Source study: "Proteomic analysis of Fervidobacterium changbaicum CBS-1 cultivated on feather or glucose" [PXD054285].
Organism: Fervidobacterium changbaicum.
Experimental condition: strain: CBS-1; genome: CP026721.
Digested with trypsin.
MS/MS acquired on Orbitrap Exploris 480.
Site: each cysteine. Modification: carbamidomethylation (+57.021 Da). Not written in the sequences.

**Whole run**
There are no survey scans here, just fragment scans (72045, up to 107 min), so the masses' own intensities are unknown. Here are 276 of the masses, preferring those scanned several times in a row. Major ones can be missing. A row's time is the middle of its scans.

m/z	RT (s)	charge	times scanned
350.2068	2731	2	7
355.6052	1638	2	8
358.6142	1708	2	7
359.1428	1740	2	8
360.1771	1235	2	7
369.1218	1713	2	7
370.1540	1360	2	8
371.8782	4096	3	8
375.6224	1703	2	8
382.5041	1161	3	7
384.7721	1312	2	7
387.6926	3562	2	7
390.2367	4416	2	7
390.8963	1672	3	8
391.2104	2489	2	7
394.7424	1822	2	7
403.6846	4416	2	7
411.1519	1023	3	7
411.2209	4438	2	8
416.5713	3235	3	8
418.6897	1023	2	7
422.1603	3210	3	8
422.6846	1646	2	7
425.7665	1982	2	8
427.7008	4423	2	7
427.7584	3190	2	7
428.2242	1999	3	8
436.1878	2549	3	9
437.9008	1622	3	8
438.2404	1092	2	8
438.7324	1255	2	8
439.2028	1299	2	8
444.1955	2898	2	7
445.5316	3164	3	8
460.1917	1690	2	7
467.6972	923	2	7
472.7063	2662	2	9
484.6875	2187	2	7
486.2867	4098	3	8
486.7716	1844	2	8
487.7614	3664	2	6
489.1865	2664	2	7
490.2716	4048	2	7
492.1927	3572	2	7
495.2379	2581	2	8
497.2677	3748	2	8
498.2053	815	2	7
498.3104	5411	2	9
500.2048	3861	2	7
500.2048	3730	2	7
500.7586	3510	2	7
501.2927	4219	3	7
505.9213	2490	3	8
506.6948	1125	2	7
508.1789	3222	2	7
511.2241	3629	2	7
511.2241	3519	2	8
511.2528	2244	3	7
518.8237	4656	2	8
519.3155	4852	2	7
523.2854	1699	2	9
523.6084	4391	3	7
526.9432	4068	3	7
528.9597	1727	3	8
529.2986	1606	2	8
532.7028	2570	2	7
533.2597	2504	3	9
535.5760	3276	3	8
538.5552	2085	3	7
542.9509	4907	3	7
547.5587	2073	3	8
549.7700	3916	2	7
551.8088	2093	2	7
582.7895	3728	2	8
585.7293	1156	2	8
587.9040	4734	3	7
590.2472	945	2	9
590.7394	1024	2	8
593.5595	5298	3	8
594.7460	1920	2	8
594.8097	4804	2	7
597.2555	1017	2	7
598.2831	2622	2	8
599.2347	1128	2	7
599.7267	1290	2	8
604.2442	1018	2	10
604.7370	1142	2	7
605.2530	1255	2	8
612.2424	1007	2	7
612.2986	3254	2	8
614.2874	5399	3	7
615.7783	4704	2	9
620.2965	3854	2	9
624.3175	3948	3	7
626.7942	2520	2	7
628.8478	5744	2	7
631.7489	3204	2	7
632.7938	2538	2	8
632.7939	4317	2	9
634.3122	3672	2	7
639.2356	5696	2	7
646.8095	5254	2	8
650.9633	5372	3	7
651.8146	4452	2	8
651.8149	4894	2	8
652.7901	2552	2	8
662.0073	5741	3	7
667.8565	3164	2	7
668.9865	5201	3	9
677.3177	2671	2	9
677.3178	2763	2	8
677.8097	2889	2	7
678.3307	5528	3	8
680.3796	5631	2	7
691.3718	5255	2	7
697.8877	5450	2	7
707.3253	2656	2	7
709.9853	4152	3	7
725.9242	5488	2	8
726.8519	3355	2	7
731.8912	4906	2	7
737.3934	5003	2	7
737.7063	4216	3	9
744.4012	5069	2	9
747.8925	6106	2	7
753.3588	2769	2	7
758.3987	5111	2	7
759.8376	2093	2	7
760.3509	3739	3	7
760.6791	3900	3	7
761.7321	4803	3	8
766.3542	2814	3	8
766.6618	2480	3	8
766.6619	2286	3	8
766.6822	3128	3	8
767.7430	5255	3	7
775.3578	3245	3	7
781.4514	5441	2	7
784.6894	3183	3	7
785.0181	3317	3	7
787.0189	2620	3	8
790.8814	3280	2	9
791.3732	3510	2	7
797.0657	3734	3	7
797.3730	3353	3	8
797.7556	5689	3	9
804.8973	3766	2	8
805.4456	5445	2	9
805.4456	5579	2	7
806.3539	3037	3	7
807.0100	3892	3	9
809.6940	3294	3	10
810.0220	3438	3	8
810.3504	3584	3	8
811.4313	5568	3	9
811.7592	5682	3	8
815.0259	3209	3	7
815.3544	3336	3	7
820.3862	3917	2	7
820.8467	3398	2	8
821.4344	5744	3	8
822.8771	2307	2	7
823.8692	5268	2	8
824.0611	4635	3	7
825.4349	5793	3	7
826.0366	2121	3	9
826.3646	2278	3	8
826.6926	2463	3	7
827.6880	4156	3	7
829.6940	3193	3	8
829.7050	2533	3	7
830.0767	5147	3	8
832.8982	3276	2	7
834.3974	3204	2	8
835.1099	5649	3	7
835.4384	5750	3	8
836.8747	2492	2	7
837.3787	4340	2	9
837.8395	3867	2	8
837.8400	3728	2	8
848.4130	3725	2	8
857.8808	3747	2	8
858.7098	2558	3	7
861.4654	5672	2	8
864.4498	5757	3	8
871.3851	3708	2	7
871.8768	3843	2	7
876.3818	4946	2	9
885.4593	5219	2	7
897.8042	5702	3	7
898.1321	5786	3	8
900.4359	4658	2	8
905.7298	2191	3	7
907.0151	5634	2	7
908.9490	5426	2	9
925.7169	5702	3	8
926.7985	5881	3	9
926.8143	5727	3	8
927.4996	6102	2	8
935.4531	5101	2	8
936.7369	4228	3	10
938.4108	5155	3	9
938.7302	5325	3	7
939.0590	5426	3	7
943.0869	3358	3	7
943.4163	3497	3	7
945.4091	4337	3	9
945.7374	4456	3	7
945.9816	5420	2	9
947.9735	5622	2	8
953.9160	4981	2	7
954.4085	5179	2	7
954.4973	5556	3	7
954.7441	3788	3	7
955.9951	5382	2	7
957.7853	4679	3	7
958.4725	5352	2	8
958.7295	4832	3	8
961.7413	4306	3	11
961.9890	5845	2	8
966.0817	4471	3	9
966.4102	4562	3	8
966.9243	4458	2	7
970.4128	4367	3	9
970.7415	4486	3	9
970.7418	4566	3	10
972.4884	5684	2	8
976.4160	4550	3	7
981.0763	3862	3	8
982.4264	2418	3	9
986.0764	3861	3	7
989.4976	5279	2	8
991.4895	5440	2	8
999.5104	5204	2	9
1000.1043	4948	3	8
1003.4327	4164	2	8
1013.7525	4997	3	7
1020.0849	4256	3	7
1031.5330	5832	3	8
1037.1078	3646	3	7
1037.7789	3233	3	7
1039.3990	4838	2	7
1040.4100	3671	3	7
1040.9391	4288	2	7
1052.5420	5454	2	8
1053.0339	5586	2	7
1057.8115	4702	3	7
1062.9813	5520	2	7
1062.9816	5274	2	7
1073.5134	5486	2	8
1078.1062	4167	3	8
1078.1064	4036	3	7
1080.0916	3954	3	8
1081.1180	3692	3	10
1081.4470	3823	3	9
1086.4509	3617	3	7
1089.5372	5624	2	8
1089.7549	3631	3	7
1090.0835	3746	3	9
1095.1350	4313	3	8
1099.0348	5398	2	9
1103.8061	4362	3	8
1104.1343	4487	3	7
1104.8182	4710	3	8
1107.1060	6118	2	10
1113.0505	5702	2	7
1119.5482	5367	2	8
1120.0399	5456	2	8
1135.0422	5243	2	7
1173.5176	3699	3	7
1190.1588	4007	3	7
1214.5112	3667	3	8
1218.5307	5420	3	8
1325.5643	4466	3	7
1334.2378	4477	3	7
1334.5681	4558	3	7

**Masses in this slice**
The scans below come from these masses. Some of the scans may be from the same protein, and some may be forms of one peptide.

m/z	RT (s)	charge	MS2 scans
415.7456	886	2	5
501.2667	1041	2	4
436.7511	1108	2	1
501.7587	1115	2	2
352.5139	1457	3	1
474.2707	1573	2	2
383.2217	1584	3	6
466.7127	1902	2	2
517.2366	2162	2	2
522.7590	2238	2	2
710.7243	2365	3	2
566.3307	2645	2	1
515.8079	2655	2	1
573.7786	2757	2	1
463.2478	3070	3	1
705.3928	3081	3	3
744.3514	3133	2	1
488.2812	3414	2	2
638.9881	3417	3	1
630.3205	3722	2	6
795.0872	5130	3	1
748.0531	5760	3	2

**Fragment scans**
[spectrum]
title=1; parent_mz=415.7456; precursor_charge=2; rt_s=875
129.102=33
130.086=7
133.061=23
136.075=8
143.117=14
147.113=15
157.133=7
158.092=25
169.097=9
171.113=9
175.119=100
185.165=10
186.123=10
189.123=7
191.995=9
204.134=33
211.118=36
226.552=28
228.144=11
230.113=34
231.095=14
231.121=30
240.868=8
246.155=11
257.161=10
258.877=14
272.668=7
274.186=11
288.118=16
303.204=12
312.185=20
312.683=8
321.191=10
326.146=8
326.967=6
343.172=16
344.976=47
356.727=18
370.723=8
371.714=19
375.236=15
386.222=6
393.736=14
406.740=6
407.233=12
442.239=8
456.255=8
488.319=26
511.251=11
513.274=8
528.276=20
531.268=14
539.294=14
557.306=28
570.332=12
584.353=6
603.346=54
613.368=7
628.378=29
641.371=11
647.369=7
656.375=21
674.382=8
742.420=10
Fragment ions:
158.092  y1-NH3
175.119  y1
211.118  b2-NH3
228.144  b2
257.161  y2-NH3
274.186  y2
326.146  b3-NH3
343.172  b3
371.714  y6-NH3^2
375.236  y3
406.740  precursor-H2O^2
407.233  precursor-NH3^2
456.255  b4
488.319  y4
539.294  b5-H2O
557.306  b5
603.346  y5
628.378  a6
656.375  b6
742.420  y6-NH3
Peptide call: ARDITVR
How sure: confident, 99%
From: Iron-only hydrogenase system regulator (CBS1_09575, A0ABX5QU34)

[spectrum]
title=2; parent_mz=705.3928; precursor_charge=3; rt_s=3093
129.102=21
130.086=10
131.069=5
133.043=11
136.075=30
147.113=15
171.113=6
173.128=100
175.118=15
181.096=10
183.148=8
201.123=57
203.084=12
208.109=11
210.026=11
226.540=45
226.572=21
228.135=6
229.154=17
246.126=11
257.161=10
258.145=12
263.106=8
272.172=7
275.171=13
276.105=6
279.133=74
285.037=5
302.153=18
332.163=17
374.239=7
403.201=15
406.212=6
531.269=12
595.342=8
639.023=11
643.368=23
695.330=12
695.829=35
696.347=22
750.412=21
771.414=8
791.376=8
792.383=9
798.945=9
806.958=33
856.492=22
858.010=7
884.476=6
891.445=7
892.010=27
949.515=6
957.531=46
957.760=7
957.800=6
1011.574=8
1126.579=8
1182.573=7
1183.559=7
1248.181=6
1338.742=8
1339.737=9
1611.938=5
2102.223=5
Fragment ions:
129.102  y1-H2O
130.086  y1-NH3
147.113  y1
171.113  internal-AV
173.128  a2
201.123  b2
203.084  internal-MA
228.135  internal-VQ
257.161  y2-H2O
258.145  y2-NH3
275.171  y2
302.153  internal-VMA
332.163  b3
374.239  y3
403.201  b4
643.368  y11^2
750.412  y13^2
806.958  y14^2
856.492  y15^2
892.010  y16^2
957.531  b9
Peptide call: TVMAVLVDKREQAAVEVQK
How sure: confident, 99%
From: Iron-only hydrogenase system regulator (CBS1_09575, A0ABX5QU34)

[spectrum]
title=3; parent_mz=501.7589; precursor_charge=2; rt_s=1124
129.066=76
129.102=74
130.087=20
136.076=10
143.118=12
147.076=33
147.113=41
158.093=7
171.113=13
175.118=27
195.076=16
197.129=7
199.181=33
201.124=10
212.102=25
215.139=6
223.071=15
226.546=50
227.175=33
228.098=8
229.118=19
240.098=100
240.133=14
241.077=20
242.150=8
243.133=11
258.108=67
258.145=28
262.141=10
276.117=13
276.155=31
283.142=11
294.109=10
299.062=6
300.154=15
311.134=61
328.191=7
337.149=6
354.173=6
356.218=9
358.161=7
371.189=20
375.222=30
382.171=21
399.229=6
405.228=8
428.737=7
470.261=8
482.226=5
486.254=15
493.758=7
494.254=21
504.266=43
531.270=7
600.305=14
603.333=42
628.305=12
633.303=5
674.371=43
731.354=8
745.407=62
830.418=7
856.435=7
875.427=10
Fragment ions:
129.102  y1-H2O
130.087  y1-NH3
143.118  internal-AV-CO
147.113  y1
171.113  internal-AV
201.124  internal-VE-CO
229.118  internal-VE
240.098  b2-H2O
242.150  internal-AAV
258.108  b2
258.145  y2-H2O
276.155  y2
300.154  internal-AVE
311.134  b3-H2O
358.161  internal-EVQ(deam)
371.189  internal-AAVE
375.222  y3
382.171  b4-H2O
482.226  b5-NH3
486.254  y4-H2O
504.266  y4
603.333  y5
674.371  y6
745.407  y7
856.435  y8-NH3
Peptide call: EQAAVEVQ(deam)K
How sure: confident, 99%
From: Iron-only hydrogenase system regulator (CBS1_09575, A0ABX5QU34)

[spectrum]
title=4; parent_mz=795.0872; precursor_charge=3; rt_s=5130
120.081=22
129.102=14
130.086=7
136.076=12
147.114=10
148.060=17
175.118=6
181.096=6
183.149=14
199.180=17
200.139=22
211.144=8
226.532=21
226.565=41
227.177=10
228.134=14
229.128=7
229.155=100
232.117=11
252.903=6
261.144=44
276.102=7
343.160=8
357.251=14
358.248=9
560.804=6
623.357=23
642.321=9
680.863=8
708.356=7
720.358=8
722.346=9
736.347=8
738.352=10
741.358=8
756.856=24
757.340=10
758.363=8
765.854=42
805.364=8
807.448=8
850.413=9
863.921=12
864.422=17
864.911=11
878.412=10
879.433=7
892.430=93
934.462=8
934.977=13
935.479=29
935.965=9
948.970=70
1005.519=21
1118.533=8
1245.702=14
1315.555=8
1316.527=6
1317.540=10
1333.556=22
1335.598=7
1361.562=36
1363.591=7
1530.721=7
Fragment ions:
136.076  Y immonium
148.060  y1
261.144  y2
560.804  b11^2
642.321  b12^2
722.346  b13^2
756.856  b14-H2O^2
757.340  b14-NH3^2
765.854  b14^2
807.448  b7
863.921  b16^2
864.422  b16^2 M+1
892.430  b17^2
948.970  b18^2
1005.519  b19^2
1530.721  b14
Peptide call: TRLGLHEGAGQYCSPVGLIILE
How sure: confident, 99%
From: Iron-only hydrogenase system regulator (CBS1_09575, A0ABX5QU34)

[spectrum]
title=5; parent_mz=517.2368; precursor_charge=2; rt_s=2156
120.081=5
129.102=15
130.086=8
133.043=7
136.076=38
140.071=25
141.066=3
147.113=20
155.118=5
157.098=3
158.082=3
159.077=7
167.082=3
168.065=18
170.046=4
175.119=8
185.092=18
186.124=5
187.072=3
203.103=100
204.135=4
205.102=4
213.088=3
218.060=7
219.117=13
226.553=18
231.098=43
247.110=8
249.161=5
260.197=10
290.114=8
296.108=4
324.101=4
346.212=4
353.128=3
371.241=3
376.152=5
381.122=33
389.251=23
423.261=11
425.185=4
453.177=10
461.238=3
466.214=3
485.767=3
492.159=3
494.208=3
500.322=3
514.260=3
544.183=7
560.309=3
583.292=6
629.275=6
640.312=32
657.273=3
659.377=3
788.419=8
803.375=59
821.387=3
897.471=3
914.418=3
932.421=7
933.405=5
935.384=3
Fragment ions:
129.102  y1-H2O
130.086  y1-NH3
133.043  C(cam) immonium
136.076  Y immonium
147.113  y1
203.103  a2
213.088  b2-H2O
218.060  internal-GC
231.098  b2
260.197  y2
296.108  internal-CY-CO
324.101  internal-CY
376.152  b3-H2O
381.122  internal-YGC
423.261  y3
494.208  internal-GCYI
544.183  internal-YGCY
583.292  y4
640.312  y5
803.375  y6
932.421  y7
Peptide call: TEYGCYIK
How sure: confident, 99%
From: Iron-only hydrogenase system regulator (CBS1_09575, A0ABX5QU34)

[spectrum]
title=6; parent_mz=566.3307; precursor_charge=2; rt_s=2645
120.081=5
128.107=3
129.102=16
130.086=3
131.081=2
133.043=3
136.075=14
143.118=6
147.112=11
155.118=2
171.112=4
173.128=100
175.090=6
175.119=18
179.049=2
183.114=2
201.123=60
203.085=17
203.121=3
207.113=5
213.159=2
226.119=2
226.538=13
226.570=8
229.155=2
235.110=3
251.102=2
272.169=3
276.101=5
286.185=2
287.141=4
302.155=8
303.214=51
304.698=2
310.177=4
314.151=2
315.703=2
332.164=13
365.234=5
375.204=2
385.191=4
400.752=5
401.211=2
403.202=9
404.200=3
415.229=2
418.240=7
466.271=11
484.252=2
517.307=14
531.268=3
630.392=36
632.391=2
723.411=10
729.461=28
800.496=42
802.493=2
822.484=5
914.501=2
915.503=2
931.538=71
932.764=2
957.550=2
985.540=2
Relative to scan 2, this peptide measures about 982.51 Da lighter. Shared peaks include that scan's b2, b3, b4 and b9. Shifted by that mass, divided by the ion's charge: scan 2's y14^2 to 315.703 (y5^2 here), y15^2 to 365.234 (y6^2 here), y16^2 to 400.752 (y7^2 here).
Fragment ions:
143.118  internal-AV-CO
171.112  internal-AV
173.128  a2
175.090  internal-MA-CO
175.119  y1
183.114  b2-H2O
201.123  b2
203.085  internal-MA
213.159  internal-VL
286.185  y2-NH3
302.155  internal-VMA
303.214  y2
314.151  b3-H2O
315.703  y5^2
332.164  b3
365.234  y6^2
375.204  a4
385.191  b4-H2O
400.752  y7^2
401.211  y3-NH3
403.202  b4
418.240  y3
466.271  y8^2
517.307  y4
630.392  y5
729.461  y6
800.496  y7
931.538  y8
957.550  b9
Peptide call: TVMAVLVDKR
How sure: confident, 99%
From: Iron-only hydrogenase system regulator (CBS1_09575, A0ABX5QU34)

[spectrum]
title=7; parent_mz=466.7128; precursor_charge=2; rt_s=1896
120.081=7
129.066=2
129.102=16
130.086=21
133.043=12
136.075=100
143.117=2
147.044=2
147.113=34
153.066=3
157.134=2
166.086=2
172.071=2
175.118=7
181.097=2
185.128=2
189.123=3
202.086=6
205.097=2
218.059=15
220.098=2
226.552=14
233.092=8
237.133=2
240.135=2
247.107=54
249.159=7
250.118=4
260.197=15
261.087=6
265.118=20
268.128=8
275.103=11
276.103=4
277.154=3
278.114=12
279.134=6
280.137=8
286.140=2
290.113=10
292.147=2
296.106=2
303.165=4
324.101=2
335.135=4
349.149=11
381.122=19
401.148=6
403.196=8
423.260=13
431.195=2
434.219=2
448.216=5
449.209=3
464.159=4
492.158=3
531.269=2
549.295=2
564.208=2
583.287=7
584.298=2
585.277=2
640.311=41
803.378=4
Relative to scan 5, this peptide measures about 101.05 Da lighter. The peaks in common include scan 5's y1, y2, y3, y4, y5 and y6.
Fragment ions:
129.102  y1-H2O
130.086  y1-NH3
133.043  C(cam) immonium
136.075  Y immonium
147.113  y1
218.059  internal-GC
249.159  internal-YI-CO
260.197  y2
265.118  a2
275.103  b2-H2O
277.154  internal-YI
292.147  y4^2
296.106  internal-CY-CO
324.101  internal-CY
381.122  internal-YGC
423.260  y3
492.158  b4-H2O
583.287  y4
640.311  y5
803.378  y6
Peptide call: EYGCYIK
How sure: confident, 99%
From: Iron-only hydrogenase system regulator (CBS1_09575, A0ABX5QU34)

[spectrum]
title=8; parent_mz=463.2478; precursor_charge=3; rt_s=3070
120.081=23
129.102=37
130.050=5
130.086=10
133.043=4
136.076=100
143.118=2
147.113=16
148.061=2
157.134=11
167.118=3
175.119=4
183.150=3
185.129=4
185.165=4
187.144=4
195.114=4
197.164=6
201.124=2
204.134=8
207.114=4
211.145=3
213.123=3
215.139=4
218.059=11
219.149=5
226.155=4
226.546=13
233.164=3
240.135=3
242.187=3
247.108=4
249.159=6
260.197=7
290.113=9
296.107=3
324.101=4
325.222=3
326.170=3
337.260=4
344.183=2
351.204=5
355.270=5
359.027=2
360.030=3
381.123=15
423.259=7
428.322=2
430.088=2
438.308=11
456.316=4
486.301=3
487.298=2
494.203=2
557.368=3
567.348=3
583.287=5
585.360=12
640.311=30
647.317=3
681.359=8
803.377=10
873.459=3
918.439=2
Relative to scan 5, this peptide measures about 354.26 Da heavier. Shared peaks include that scan's y1, y2, y3, y4, y5 and y6. Shifted by that mass: that scan's b2 to 585.360 (b5 here).
Fragment ions:
129.102  y1-H2O
130.086  y1-NH3
133.043  C(cam) immonium
136.076  Y immonium
147.113  y1
187.144  internal-LT-CO
215.139  internal-LT
218.059  internal-GC
242.187  b2
260.197  y2
296.107  internal-CY-CO
324.101  internal-CY
326.170  internal-LTE-H2O
337.260  b3-H2O
344.183  internal-LTE
355.270  b3
381.123  internal-YGC
423.259  y3
428.322  a4
438.308  b4-H2O
456.316  b4
494.203  internal-GCYI
557.368  a5
567.348  b5-H2O
583.287  y4
585.360  b5
640.311  y5
803.377  y6
Peptide call: KLLTEYGCYIK
How sure: confident, 99%
From: Iron-only hydrogenase system regulator (CBS1_09575, A0ABX5QU34)

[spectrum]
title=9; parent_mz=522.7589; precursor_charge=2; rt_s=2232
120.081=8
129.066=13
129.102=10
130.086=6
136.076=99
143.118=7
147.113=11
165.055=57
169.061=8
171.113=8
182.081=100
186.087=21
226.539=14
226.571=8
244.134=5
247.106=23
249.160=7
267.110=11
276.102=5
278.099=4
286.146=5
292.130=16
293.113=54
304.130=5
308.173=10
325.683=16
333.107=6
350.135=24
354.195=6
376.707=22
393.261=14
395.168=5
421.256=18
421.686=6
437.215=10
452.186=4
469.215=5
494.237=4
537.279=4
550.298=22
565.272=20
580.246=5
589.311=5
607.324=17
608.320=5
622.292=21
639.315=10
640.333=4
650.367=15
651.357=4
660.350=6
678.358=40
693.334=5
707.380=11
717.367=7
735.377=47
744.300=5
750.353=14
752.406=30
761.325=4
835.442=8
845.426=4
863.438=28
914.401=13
Fragment ions:
129.066  internal-GA
136.076  Y immonium
143.118  a2
171.113  b2
182.081  y1
186.087  internal-GQ
267.110  internal-HE
292.130  y2-H2O
293.113  y2-NH3
308.173  internal-GLH
350.135  y3-NH3
393.261  a4
395.168  internal-HEGA
421.256  b4
437.215  internal-GLHE
550.298  b5
589.311  b6-H2O
607.324  b6
650.367  a7
660.350  b7-H2O
678.358  b7
707.380  a8
717.367  b8-H2O
735.377  b8
744.300  y7-NH3
761.325  y7
835.442  a9
845.426  b9-H2O
863.438  b9
914.401  y9-NH3
Peptide call: LGLHEGAGQY
How sure: confident, 99%
From: Iron-only hydrogenase system regulator (CBS1_09575, A0ABX5QU34)

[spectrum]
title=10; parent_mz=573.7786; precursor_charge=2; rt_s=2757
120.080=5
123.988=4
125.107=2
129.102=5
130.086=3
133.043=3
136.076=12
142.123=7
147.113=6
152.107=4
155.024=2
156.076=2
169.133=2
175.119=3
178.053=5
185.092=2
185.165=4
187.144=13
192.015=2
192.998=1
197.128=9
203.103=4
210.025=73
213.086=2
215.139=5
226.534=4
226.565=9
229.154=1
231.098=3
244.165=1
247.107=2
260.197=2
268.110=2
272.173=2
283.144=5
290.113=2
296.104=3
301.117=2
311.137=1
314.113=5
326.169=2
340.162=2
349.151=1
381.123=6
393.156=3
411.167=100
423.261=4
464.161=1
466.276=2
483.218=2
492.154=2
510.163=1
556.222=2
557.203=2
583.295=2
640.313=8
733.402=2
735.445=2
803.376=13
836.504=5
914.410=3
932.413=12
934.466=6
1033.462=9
Compared with scan 5, the neutral mass is about 113.08 Da heavier. Recurring here: scan 5's y1, y2, y3, y4, y5, y6 and y7.
Fragment ions:
129.102  y1-H2O
130.086  y1-NH3
133.043  C(cam) immonium
136.076  Y immonium
147.113  y1
187.144  a2
197.128  b2-H2O
215.139  b2
260.197  y2
326.169  b3-H2O
381.123  internal-YGC
423.261  y3
510.163  internal-EYGC
583.295  y4
640.313  y5
803.376  y6
914.410  y7-H2O
932.413  y7
1033.462  y8
Peptide call: LTEYGCYIK
How sure: confident, 99%
From: Iron-only hydrogenase system regulator (CBS1_09575, A0ABX5QU34)

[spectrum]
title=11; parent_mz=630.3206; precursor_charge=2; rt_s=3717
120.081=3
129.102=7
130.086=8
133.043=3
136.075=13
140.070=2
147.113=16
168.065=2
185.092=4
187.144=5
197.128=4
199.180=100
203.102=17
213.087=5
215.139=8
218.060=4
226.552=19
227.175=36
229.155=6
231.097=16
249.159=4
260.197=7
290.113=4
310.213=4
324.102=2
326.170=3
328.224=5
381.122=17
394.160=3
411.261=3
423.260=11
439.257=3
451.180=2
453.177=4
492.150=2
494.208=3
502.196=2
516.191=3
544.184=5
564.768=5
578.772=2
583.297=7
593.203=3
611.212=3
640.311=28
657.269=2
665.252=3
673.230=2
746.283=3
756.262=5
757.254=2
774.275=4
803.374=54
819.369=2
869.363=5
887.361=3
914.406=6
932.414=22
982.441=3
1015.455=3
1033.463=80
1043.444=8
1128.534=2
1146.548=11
Relative to scan 10, the neutral mass is about 113.08 Da heavier. Shared peaks include that scan's y1, y2, y3, y5, y6, y7 and y8. Shifted by that mass: that scan's b2 to 328.224 (b3 here).
Fragment ions:
129.102  y1-H2O
130.086  y1-NH3
133.043  C(cam) immonium
136.075  Y immonium
147.113  y1
187.144  internal-LT-CO
197.128  internal-LT-H2O
199.180  a2
203.102  internal-TE-CO
213.087  internal-TE-H2O
215.139  internal-LT
218.060  internal-GC
227.175  b2
231.097  internal-TE
260.197  y2
310.213  b3-H2O
324.102  internal-CY
328.224  b3
381.122  internal-YGC
394.160  internal-TEY
423.260  y3
439.257  b4-H2O
451.180  internal-TEYG
494.208  internal-GCYI
544.184  internal-YGCY
564.768  y9-H2O^2
640.311  y5
803.374  y6
819.369  b7-H2O
914.406  y7-H2O
932.414  y7
982.441  b8-H2O
1015.455  y8-H2O
1033.463  y8
1128.534  y9-H2O
1146.548  y9
Peptide call: LLTEYGCYIK
How sure: confident, 99%
From: Iron-only hydrogenase system regulator (CBS1_09575, A0ABX5QU34)

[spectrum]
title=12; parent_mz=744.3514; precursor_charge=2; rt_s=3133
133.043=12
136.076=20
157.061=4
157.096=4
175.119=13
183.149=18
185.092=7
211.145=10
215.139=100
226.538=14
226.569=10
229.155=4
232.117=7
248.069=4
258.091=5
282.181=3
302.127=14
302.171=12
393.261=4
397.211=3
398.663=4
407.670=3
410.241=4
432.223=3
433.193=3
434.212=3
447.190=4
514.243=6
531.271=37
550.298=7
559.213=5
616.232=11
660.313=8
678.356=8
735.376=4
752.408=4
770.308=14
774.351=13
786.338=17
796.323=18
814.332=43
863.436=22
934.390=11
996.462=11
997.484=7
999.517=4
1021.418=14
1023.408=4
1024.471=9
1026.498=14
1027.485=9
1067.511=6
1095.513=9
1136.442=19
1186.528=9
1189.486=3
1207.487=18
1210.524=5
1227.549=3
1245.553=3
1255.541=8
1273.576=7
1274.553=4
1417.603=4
Compared with scan 9, the neutral mass is about 443.18 Da heavier. Shared peaks include scan 9's b5, b7, b8 and b9.
Fragment ions:
133.043  C(cam) immonium
136.076  Y immonium
215.139  y2
302.171  y3
432.223  b9^2
550.298  b5
678.356  b7
735.376  b8
863.436  b9
1026.498  b10
1186.528  b11
1255.541  b12-H2O
Peptide call: LGLHEGAGQYCSPV
How sure: confident, 99%
From: Iron-only hydrogenase system regulator (CBS1_09575, A0ABX5QU34)

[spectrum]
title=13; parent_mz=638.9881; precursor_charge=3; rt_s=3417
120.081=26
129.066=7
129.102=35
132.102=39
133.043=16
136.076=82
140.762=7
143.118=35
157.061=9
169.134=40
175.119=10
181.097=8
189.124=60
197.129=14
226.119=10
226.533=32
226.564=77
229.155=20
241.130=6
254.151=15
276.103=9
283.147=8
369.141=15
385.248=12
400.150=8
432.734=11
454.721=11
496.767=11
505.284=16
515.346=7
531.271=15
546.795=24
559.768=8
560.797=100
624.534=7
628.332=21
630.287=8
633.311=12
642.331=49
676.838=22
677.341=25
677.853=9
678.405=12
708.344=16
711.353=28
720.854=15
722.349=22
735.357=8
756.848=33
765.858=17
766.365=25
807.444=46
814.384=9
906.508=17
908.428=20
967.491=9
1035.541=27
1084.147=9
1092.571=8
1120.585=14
Against scan 4, this peptide measures about 468.30 Da lighter. Shared peaks include that scan's b7, b11^2, b12^2, b13^2 and b14^2.
Fragment ions:
129.066  internal-GA
132.102  y1
133.043  C(cam) immonium
136.076  Y immonium
169.134  internal-PV-CO
189.124  y2
197.129  internal-PV
241.130  b2-NH3
254.151  internal-PVG
385.248  y4
432.734  b8^2
496.767  b10^2
560.797  b11^2
633.311  precursor-NH3^3
642.331  b12^2
678.405  b6
722.349  b13^2
735.357  y14-H2O^2
756.848  b14-H2O^2
765.858  b14^2
766.365  b14^2 M+1
807.444  b7
814.384  b15^2
1120.585  b11
Peptide call: TRLGLHEGAGQYCSPVGL
How sure: confident, 99%
From: Iron-only hydrogenase system regulator (CBS1_09575, A0ABX5QU34)

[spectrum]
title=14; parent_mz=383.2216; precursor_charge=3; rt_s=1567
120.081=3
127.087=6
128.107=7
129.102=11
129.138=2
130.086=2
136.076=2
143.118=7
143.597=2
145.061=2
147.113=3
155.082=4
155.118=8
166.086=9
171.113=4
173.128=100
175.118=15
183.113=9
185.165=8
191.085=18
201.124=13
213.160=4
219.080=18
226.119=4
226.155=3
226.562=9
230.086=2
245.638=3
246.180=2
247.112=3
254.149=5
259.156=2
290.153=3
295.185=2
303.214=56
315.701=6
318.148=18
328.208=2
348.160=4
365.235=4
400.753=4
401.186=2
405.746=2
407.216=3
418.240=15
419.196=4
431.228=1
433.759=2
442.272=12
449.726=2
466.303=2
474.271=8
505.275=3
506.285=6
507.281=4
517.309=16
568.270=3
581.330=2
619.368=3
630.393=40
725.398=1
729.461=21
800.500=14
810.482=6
Against scan 6, this peptide measures about 16.00 Da heavier. The peaks in common include that scan's y3, y4, y5, y5^2, y6, y6^2, y7 and y7^2. Moved by the same mass, divided by the ion's charge: that scan's b3 to 348.160, b4 to 419.196, y8^2 to 474.271.
Fragment ions:
143.118  internal-AV-CO
143.597  y2-NH3^2
171.113  internal-AV
173.128  a2
175.118  y1
183.113  b2-H2O
185.165  internal-VL-CO
191.085  internal-M(ox)A-CO
201.124  b2
213.160  internal-VL
219.080  internal-M(ox)A
247.112  internal-VM(ox)
259.156  y4^2
303.214  y2
315.701  y5^2
318.148  internal-VM(ox)A
348.160  b3
365.235  y6^2
400.753  y7^2
401.186  b4-H2O
418.240  y3
419.196  b4
442.272  y8-CH4SO^2
474.271  y8^2
517.309  y4
630.393  y5
729.461  y6
800.500  y7
Peptide call: TVM(ox)AVLVDKR
How sure: confident, 99%
From: Iron-only hydrogenase system regulator (CBS1_09575, A0ABX5QU34)

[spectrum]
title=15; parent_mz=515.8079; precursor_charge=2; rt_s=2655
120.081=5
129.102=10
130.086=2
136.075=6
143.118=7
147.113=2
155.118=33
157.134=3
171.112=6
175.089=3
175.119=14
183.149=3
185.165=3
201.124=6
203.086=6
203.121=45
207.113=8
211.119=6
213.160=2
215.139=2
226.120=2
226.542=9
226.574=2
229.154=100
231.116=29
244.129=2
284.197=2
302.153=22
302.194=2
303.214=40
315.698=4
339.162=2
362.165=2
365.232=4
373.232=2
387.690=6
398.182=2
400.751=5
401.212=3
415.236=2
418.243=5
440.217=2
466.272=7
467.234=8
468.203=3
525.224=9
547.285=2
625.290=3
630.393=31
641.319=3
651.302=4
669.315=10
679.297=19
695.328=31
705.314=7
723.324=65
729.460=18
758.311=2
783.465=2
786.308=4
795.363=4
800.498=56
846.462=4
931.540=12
Against scan 6, the neutral mass is about 101.05 Da lighter. Shared peaks include that scan's y5, y5^2, y6, y6^2, y7, y7^2, y8 and y8^2. Moved by the same mass: that scan's b3 to 231.116 (b2 here), b4 to 302.153 (b3 here).
Fragment ions:
143.118  internal-AV-CO
171.112  internal-AV
175.089  internal-MA-CO
175.119  y1
185.165  internal-VL-CO
203.086  internal-MA
203.121  a2
213.160  internal-VL
231.116  b2
244.129  internal-DK
284.197  internal-AVL
302.153  b3
303.214  y2
315.698  y5^2
365.232  y6^2
400.751  y7^2
401.212  y3-NH3
415.236  internal-MAVL
418.243  y3
466.272  y8^2
630.393  y5
729.460  y6
783.465  y7-NH3
800.498  y7
931.540  y8
Peptide call: VMAVLVDKR
How sure: confident, 99%
From: Iron-only hydrogenase system regulator (CBS1_09575, A0ABX5QU34)

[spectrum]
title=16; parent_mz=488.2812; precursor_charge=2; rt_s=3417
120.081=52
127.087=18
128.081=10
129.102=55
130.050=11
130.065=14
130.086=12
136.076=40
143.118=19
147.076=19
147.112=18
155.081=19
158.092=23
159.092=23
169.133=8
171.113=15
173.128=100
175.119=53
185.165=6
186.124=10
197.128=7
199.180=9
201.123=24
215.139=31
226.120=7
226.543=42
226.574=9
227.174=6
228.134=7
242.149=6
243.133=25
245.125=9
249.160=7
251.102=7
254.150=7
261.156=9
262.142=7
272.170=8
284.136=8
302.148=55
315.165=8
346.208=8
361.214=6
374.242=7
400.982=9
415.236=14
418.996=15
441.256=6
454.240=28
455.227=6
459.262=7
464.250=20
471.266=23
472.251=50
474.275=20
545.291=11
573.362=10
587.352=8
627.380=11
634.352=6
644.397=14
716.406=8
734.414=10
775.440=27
Against scan 6, the neutral mass is about 156.10 Da lighter. The peaks in common include scan 6's b2. Moved by the same mass: that scan's y2 to 147.112 (y1 here), y3 to 262.142 (y2 here), y4 to 361.214 (y3 here), y6 to 573.362 (y5 here), y7 to 644.397 (y6 here).
Fragment ions:
129.102  y1-H2O
130.086  y1-NH3
147.112  y1
173.128  a2
201.123  b2
262.142  y2
361.214  y3
573.362  y5
627.380  y6-NH3
644.397  y6
775.440  y7
Peptide call: TVMAVLVDK
How sure: confident, 99%
From: Iron-only hydrogenase system regulator (CBS1_09575, A0ABX5QU34)

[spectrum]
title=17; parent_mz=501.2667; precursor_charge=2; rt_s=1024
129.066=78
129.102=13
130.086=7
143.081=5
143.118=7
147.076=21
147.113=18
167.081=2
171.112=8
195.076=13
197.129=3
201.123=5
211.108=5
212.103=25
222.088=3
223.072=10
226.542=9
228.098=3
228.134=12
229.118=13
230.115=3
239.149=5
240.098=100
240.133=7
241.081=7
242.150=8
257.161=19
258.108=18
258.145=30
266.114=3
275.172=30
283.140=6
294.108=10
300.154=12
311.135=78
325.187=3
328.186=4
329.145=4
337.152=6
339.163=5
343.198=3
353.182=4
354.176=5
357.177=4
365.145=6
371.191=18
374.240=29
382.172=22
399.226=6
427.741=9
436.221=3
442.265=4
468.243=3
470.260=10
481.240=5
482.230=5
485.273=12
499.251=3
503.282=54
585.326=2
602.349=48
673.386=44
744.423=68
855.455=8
Compared with scan 3, the neutral mass is about 0.98 Da lighter. The peaks in common include that scan's b2 and y1. Shifted by that mass: scan 3's y2 to 275.172, y3 to 374.240, y4 to 503.282, y5 to 602.349, y6 to 673.386.
Fragment ions:
129.102  y1-H2O
130.086  y1-NH3
143.081  internal-AA
143.118  internal-AV-CO
147.113  y1
171.112  internal-AV
201.123  internal-VE-CO
211.108  internal-VE-H2O
228.134  internal-VQ
229.118  internal-VE
230.115  a2
240.098  b2-H2O
241.081  b2-NH3
242.150  internal-AAV
257.161  y2-H2O
258.108  b2
258.145  y2-NH3
275.172  y2
300.154  internal-AVE
311.135  b3-H2O
328.186  internal-VEV
329.145  b3
339.163  internal-EVQ-H2O
357.177  internal-EVQ
371.191  internal-AAVE
374.240  y3
382.172  b4-H2O
399.226  internal-AVEV
427.741  y8-H2O^2
481.240  b5-H2O
485.273  y4-H2O
499.251  b5
503.282  y4
585.326  y5-NH3
602.349  y5
673.386  y6
744.423  y7
855.455  y8-NH3
Peptide call: EQAAVEVQK
How sure: confident, 99%
From: Iron-only hydrogenase system regulator (CBS1_09575, A0ABX5QU34)

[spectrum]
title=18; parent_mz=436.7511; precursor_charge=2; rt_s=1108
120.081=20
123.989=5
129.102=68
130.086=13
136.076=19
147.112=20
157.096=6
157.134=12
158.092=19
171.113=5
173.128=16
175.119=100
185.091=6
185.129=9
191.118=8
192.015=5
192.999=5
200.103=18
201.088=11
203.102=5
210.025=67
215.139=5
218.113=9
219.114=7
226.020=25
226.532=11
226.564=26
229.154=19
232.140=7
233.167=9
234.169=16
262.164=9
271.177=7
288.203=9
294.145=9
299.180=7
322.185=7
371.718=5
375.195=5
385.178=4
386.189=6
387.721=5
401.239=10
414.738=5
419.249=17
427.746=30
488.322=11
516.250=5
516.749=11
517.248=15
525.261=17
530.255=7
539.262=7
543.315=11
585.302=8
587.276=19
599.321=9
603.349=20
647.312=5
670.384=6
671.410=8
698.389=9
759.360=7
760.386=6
Against scan 1, this peptide measures about 42.01 Da heavier. The peaks in common include that scan's y1, y4 and y5. Moved by the same mass: scan 1's b3 to 385.178, b5 to 599.321, b6 to 698.389.
Fragment ions:
158.092  y1-NH3
175.119  y1
371.718  y6-NH3^2
385.178  b3
427.746  precursor-H2O^2
488.322  y4
599.321  b5
603.349  y5
698.389  b6
Peptide call: (ac)-ARDITVR
How sure: likely, 65%
Alternatives: something else - unlikely, 35%
From: Iron-only hydrogenase system regulator (CBS1_09575, A0ABX5QU34), if the peptide is right

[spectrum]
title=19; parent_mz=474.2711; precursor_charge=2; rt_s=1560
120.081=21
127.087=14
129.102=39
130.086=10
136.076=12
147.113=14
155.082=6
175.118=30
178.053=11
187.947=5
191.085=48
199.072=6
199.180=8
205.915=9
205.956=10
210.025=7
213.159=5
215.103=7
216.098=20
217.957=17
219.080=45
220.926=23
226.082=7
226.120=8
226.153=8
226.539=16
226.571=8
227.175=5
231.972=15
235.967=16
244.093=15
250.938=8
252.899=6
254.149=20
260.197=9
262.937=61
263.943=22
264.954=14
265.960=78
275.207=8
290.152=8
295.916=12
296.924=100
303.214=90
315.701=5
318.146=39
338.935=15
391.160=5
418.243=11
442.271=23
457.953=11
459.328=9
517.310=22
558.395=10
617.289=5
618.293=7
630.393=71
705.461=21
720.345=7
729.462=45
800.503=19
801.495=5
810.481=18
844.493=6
Relative to scan 14, this peptide measures about 200.12 Da lighter. Shared peaks include that scan's y1, y2, y3, y4, y5, y5^2, y6 and y7. Shifted by that mass: scan 14's b4 to 219.080 (b2 here).
Fragment ions:
155.082  b2-CH4SO
175.118  y1
191.085  a2
219.080  b2
254.149  b3-CH4SO
290.152  a3
303.214  y2
315.701  y5^2
318.146  b3
418.243  y3
442.271  precursor-CH4SO^2
517.310  y4
630.393  y5
729.462  y6
800.503  y7
Peptide call: M(ox)AVLVDKR
How sure: confident, 99%
From: Iron-only hydrogenase system regulator (CBS1_09575, A0ABX5QU34)

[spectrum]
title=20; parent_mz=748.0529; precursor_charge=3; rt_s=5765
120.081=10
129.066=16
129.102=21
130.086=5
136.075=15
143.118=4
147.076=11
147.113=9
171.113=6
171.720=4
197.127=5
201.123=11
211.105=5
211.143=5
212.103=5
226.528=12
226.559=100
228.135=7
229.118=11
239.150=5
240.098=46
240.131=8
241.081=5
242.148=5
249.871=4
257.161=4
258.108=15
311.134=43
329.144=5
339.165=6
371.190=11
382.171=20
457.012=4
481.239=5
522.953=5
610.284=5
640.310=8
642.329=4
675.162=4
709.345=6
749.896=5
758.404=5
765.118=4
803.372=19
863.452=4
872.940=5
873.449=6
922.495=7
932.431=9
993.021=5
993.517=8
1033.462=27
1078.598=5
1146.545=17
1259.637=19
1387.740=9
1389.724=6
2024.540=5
Compared with scan 8, this peptide measures about 854.42 Da heavier. The peaks in common include that scan's y1, y5 and y6.
Fragment ions:
129.102  y1-H2O
130.086  y1-NH3
136.075  Y immonium
143.118  internal-AV-CO
147.113  y1
171.113  internal-AV
201.123  internal-VE-CO
211.105  internal-VE-H2O
228.135  internal-VQ
229.118  internal-VE
240.098  b2-H2O
241.081  b2-NH3
242.148  internal-AAV
257.161  internal-QK
258.108  b2
311.134  b3-H2O
329.144  b3
371.190  internal-AAVE
382.171  b4-H2O
481.239  b5-H2O
610.284  b6-H2O
640.310  y5
709.345  b7-H2O
758.404  y12^2
803.372  y6
863.452  y14-H2O^2
993.021  y17^2
993.517  y17^2 M+1
1033.462  y8
1078.598  b10-H2O
1146.545  y9
1259.637  y10
1387.740  y11
Peptide call: EQAAVEVQKLLTEYGCYIK
How sure: confident, 99%
From: Iron-only hydrogenase system regulator (CBS1_09575, A0ABX5QU34)

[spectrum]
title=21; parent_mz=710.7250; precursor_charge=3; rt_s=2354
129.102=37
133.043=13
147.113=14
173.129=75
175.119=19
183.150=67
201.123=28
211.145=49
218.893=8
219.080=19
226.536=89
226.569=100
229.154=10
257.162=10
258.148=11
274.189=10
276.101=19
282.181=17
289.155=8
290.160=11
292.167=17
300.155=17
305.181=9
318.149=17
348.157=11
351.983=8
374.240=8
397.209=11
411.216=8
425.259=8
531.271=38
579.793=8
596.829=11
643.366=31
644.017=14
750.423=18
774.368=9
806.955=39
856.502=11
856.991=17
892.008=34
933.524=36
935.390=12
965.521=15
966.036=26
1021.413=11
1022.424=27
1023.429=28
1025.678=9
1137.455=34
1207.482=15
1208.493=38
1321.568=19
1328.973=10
Compared with scan 2, the neutral mass is about 16.00 Da heavier. Recurring here: that scan's b2, y1, y3, y11^2, y13^2, y14^2, y15^2 and y16^2. Shifted by that mass: that scan's b3 to 348.157.
Fragment ions:
129.102  y1-H2O
147.113  y1
173.129  a2
201.123  b2
257.162  y2-H2O
258.148  y2-NH3
300.155  internal-AVE
318.149  internal-VM(ox)A
348.157  b3
374.240  y3
643.366  y11^2
644.017  y17^3
750.423  y13^2
806.955  y14^2
856.502  y15^2
892.008  y16^2
933.524  y17-CH4SO^2
965.521  y17^2
Peptide call: TVM(ox)AVLVDKREQAAVEVQK
How sure: probable, 90%
From: Iron-only hydrogenase system regulator (CBS1_09575, A0ABX5QU34)

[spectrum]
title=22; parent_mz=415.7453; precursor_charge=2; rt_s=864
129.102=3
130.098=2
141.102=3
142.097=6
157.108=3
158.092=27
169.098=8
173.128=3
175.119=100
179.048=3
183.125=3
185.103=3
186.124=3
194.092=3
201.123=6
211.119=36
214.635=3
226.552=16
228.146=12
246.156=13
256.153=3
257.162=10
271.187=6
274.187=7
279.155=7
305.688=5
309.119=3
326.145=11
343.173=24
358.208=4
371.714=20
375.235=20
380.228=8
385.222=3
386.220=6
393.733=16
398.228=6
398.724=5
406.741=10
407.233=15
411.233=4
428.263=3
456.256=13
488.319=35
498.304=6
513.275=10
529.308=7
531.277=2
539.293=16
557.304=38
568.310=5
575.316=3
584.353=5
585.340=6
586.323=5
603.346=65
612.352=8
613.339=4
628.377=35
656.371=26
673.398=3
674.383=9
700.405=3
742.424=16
The same precursor as scan 1 and at about the same time. Recurring here: scan 1's b4, b5, b6, y1, y2, y3, y4 and y5.
Fragment ions:
157.108  y1-H2O
158.092  y1-NH3
173.128  internal-TV-CO
175.119  y1
201.123  internal-TV
211.119  b2-NH3
228.146  b2
257.162  y2-NH3
274.187  y2
279.155  b5^2
326.145  b3-NH3
343.173  b3
358.208  y3-NH3
371.714  y6-NH3^2
375.235  y3
380.228  y6^2
385.222  internal-RDI
406.741  precursor-H2O^2
407.233  precursor-NH3^2
428.263  a4
456.256  b4
488.319  y4
529.308  a5
539.293  b5-H2O
557.304  b5
585.340  y5-H2O
586.323  y5-NH3
603.346  y5
628.377  a6
656.371  b6
742.424  y6-NH3
Peptide call: ARDITVR
How sure: confident, 99%
From: Iron-only hydrogenase system regulator (CBS1_09575, A0ABX5QU34)

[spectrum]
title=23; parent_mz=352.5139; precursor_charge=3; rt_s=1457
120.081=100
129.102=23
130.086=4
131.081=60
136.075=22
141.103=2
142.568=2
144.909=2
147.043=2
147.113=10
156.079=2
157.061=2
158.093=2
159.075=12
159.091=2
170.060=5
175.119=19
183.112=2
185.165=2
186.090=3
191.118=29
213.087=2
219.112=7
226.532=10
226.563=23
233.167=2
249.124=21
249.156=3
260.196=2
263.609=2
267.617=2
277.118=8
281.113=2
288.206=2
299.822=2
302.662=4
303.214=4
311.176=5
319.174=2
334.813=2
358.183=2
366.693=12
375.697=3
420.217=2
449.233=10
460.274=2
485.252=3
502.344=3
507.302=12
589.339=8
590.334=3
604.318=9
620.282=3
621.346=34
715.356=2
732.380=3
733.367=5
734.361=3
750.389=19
Fragment ions:
120.081  F immonium
131.081  a2
158.093  y1-NH3
159.075  b2
175.119  y1
191.118  internal-AF-CO
219.112  internal-AF
249.124  internal-FE-CO
277.118  internal-FE
299.822  y7^3
302.662  y5-NH3^2
303.214  y2
311.176  y5^2
366.693  y6-H2O^2
375.697  y6^2
449.233  y7^2
507.302  y4
604.318  y5-NH3
621.346  y5
732.380  y6-H2O
733.367  y6-NH3
750.389  y6
Peptide call: SAFENGFKR
How sure: confident, 99%
From: N-acetylglucosamine-6-phosphate deacetylase (nagA, A0ABX5QQK5)

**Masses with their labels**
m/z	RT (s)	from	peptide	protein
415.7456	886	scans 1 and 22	ARDITVR	Iron-only hydrogenase system regulator (A0ABX5QU34)
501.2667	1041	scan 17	EQAAVEVQK	Iron-only hydrogenase system regulator (A0ABX5QU34)
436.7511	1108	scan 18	(ac)-ARDITVR (uncertain)	Iron-only hydrogenase system regulator (A0ABX5QU34), if the peptide is right
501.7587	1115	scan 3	EQAAVEVQ(deam)K	Iron-only hydrogenase system regulator (A0ABX5QU34)
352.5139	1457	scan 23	SAFENGFKR	nagA
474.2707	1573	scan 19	M(ox)AVLVDKR	Iron-only hydrogenase system regulator (A0ABX5QU34)
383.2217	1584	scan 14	TVM(ox)AVLVDKR	Iron-only hydrogenase system regulator (A0ABX5QU34)
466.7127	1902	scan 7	EYGCYIK	Iron-only hydrogenase system regulator (A0ABX5QU34)
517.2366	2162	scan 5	TEYGCYIK	Iron-only hydrogenase system regulator (A0ABX5QU34)
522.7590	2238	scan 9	LGLHEGAGQY	Iron-only hydrogenase system regulator (A0ABX5QU34)
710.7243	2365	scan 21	TVM(ox)AVLVDKREQAAVEVQK	Iron-only hydrogenase system regulator (A0ABX5QU34)
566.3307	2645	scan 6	TVMAVLVDKR	Iron-only hydrogenase system regulator (A0ABX5QU34)
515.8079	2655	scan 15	VMAVLVDKR	Iron-only hydrogenase system regulator (A0ABX5QU34)
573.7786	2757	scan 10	LTEYGCYIK	Iron-only hydrogenase system regulator (A0ABX5QU34)
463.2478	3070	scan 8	KLLTEYGCYIK	Iron-only hydrogenase system regulator (A0ABX5QU34)
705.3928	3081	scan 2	TVMAVLVDKREQAAVEVQK	Iron-only hydrogenase system regulator (A0ABX5QU34)
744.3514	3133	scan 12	LGLHEGAGQYCSPV	Iron-only hydrogenase system regulator (A0ABX5QU34)
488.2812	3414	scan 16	TVMAVLVDK	Iron-only hydrogenase system regulator (A0ABX5QU34)
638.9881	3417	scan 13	TRLGLHEGAGQYCSPVGL	Iron-only hydrogenase system regulator (A0ABX5QU34)
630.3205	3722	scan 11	LLTEYGCYIK	Iron-only hydrogenase system regulator (A0ABX5QU34)
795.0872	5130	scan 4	TRLGLHEGAGQYCSPVGLIILE	Iron-only hydrogenase system regulator (A0ABX5QU34)
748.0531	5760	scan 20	EQAAVEVQKLLTEYGCYIK	Iron-only hydrogenase system regulator (A0ABX5QU34)

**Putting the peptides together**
- Scans 1, 2, 3, 4, 5, 6, 7, 8, 9, 10, 11, 12, 13, 14, 15, 16, 17, 19, 20, 21 and 22: 17 peptides of Iron-only hydrogenase system regulator (CBS1_09575, A0ABX5QU34). These scans cover residues 2-59 of its 89 residues. Scan 18 may belong here too.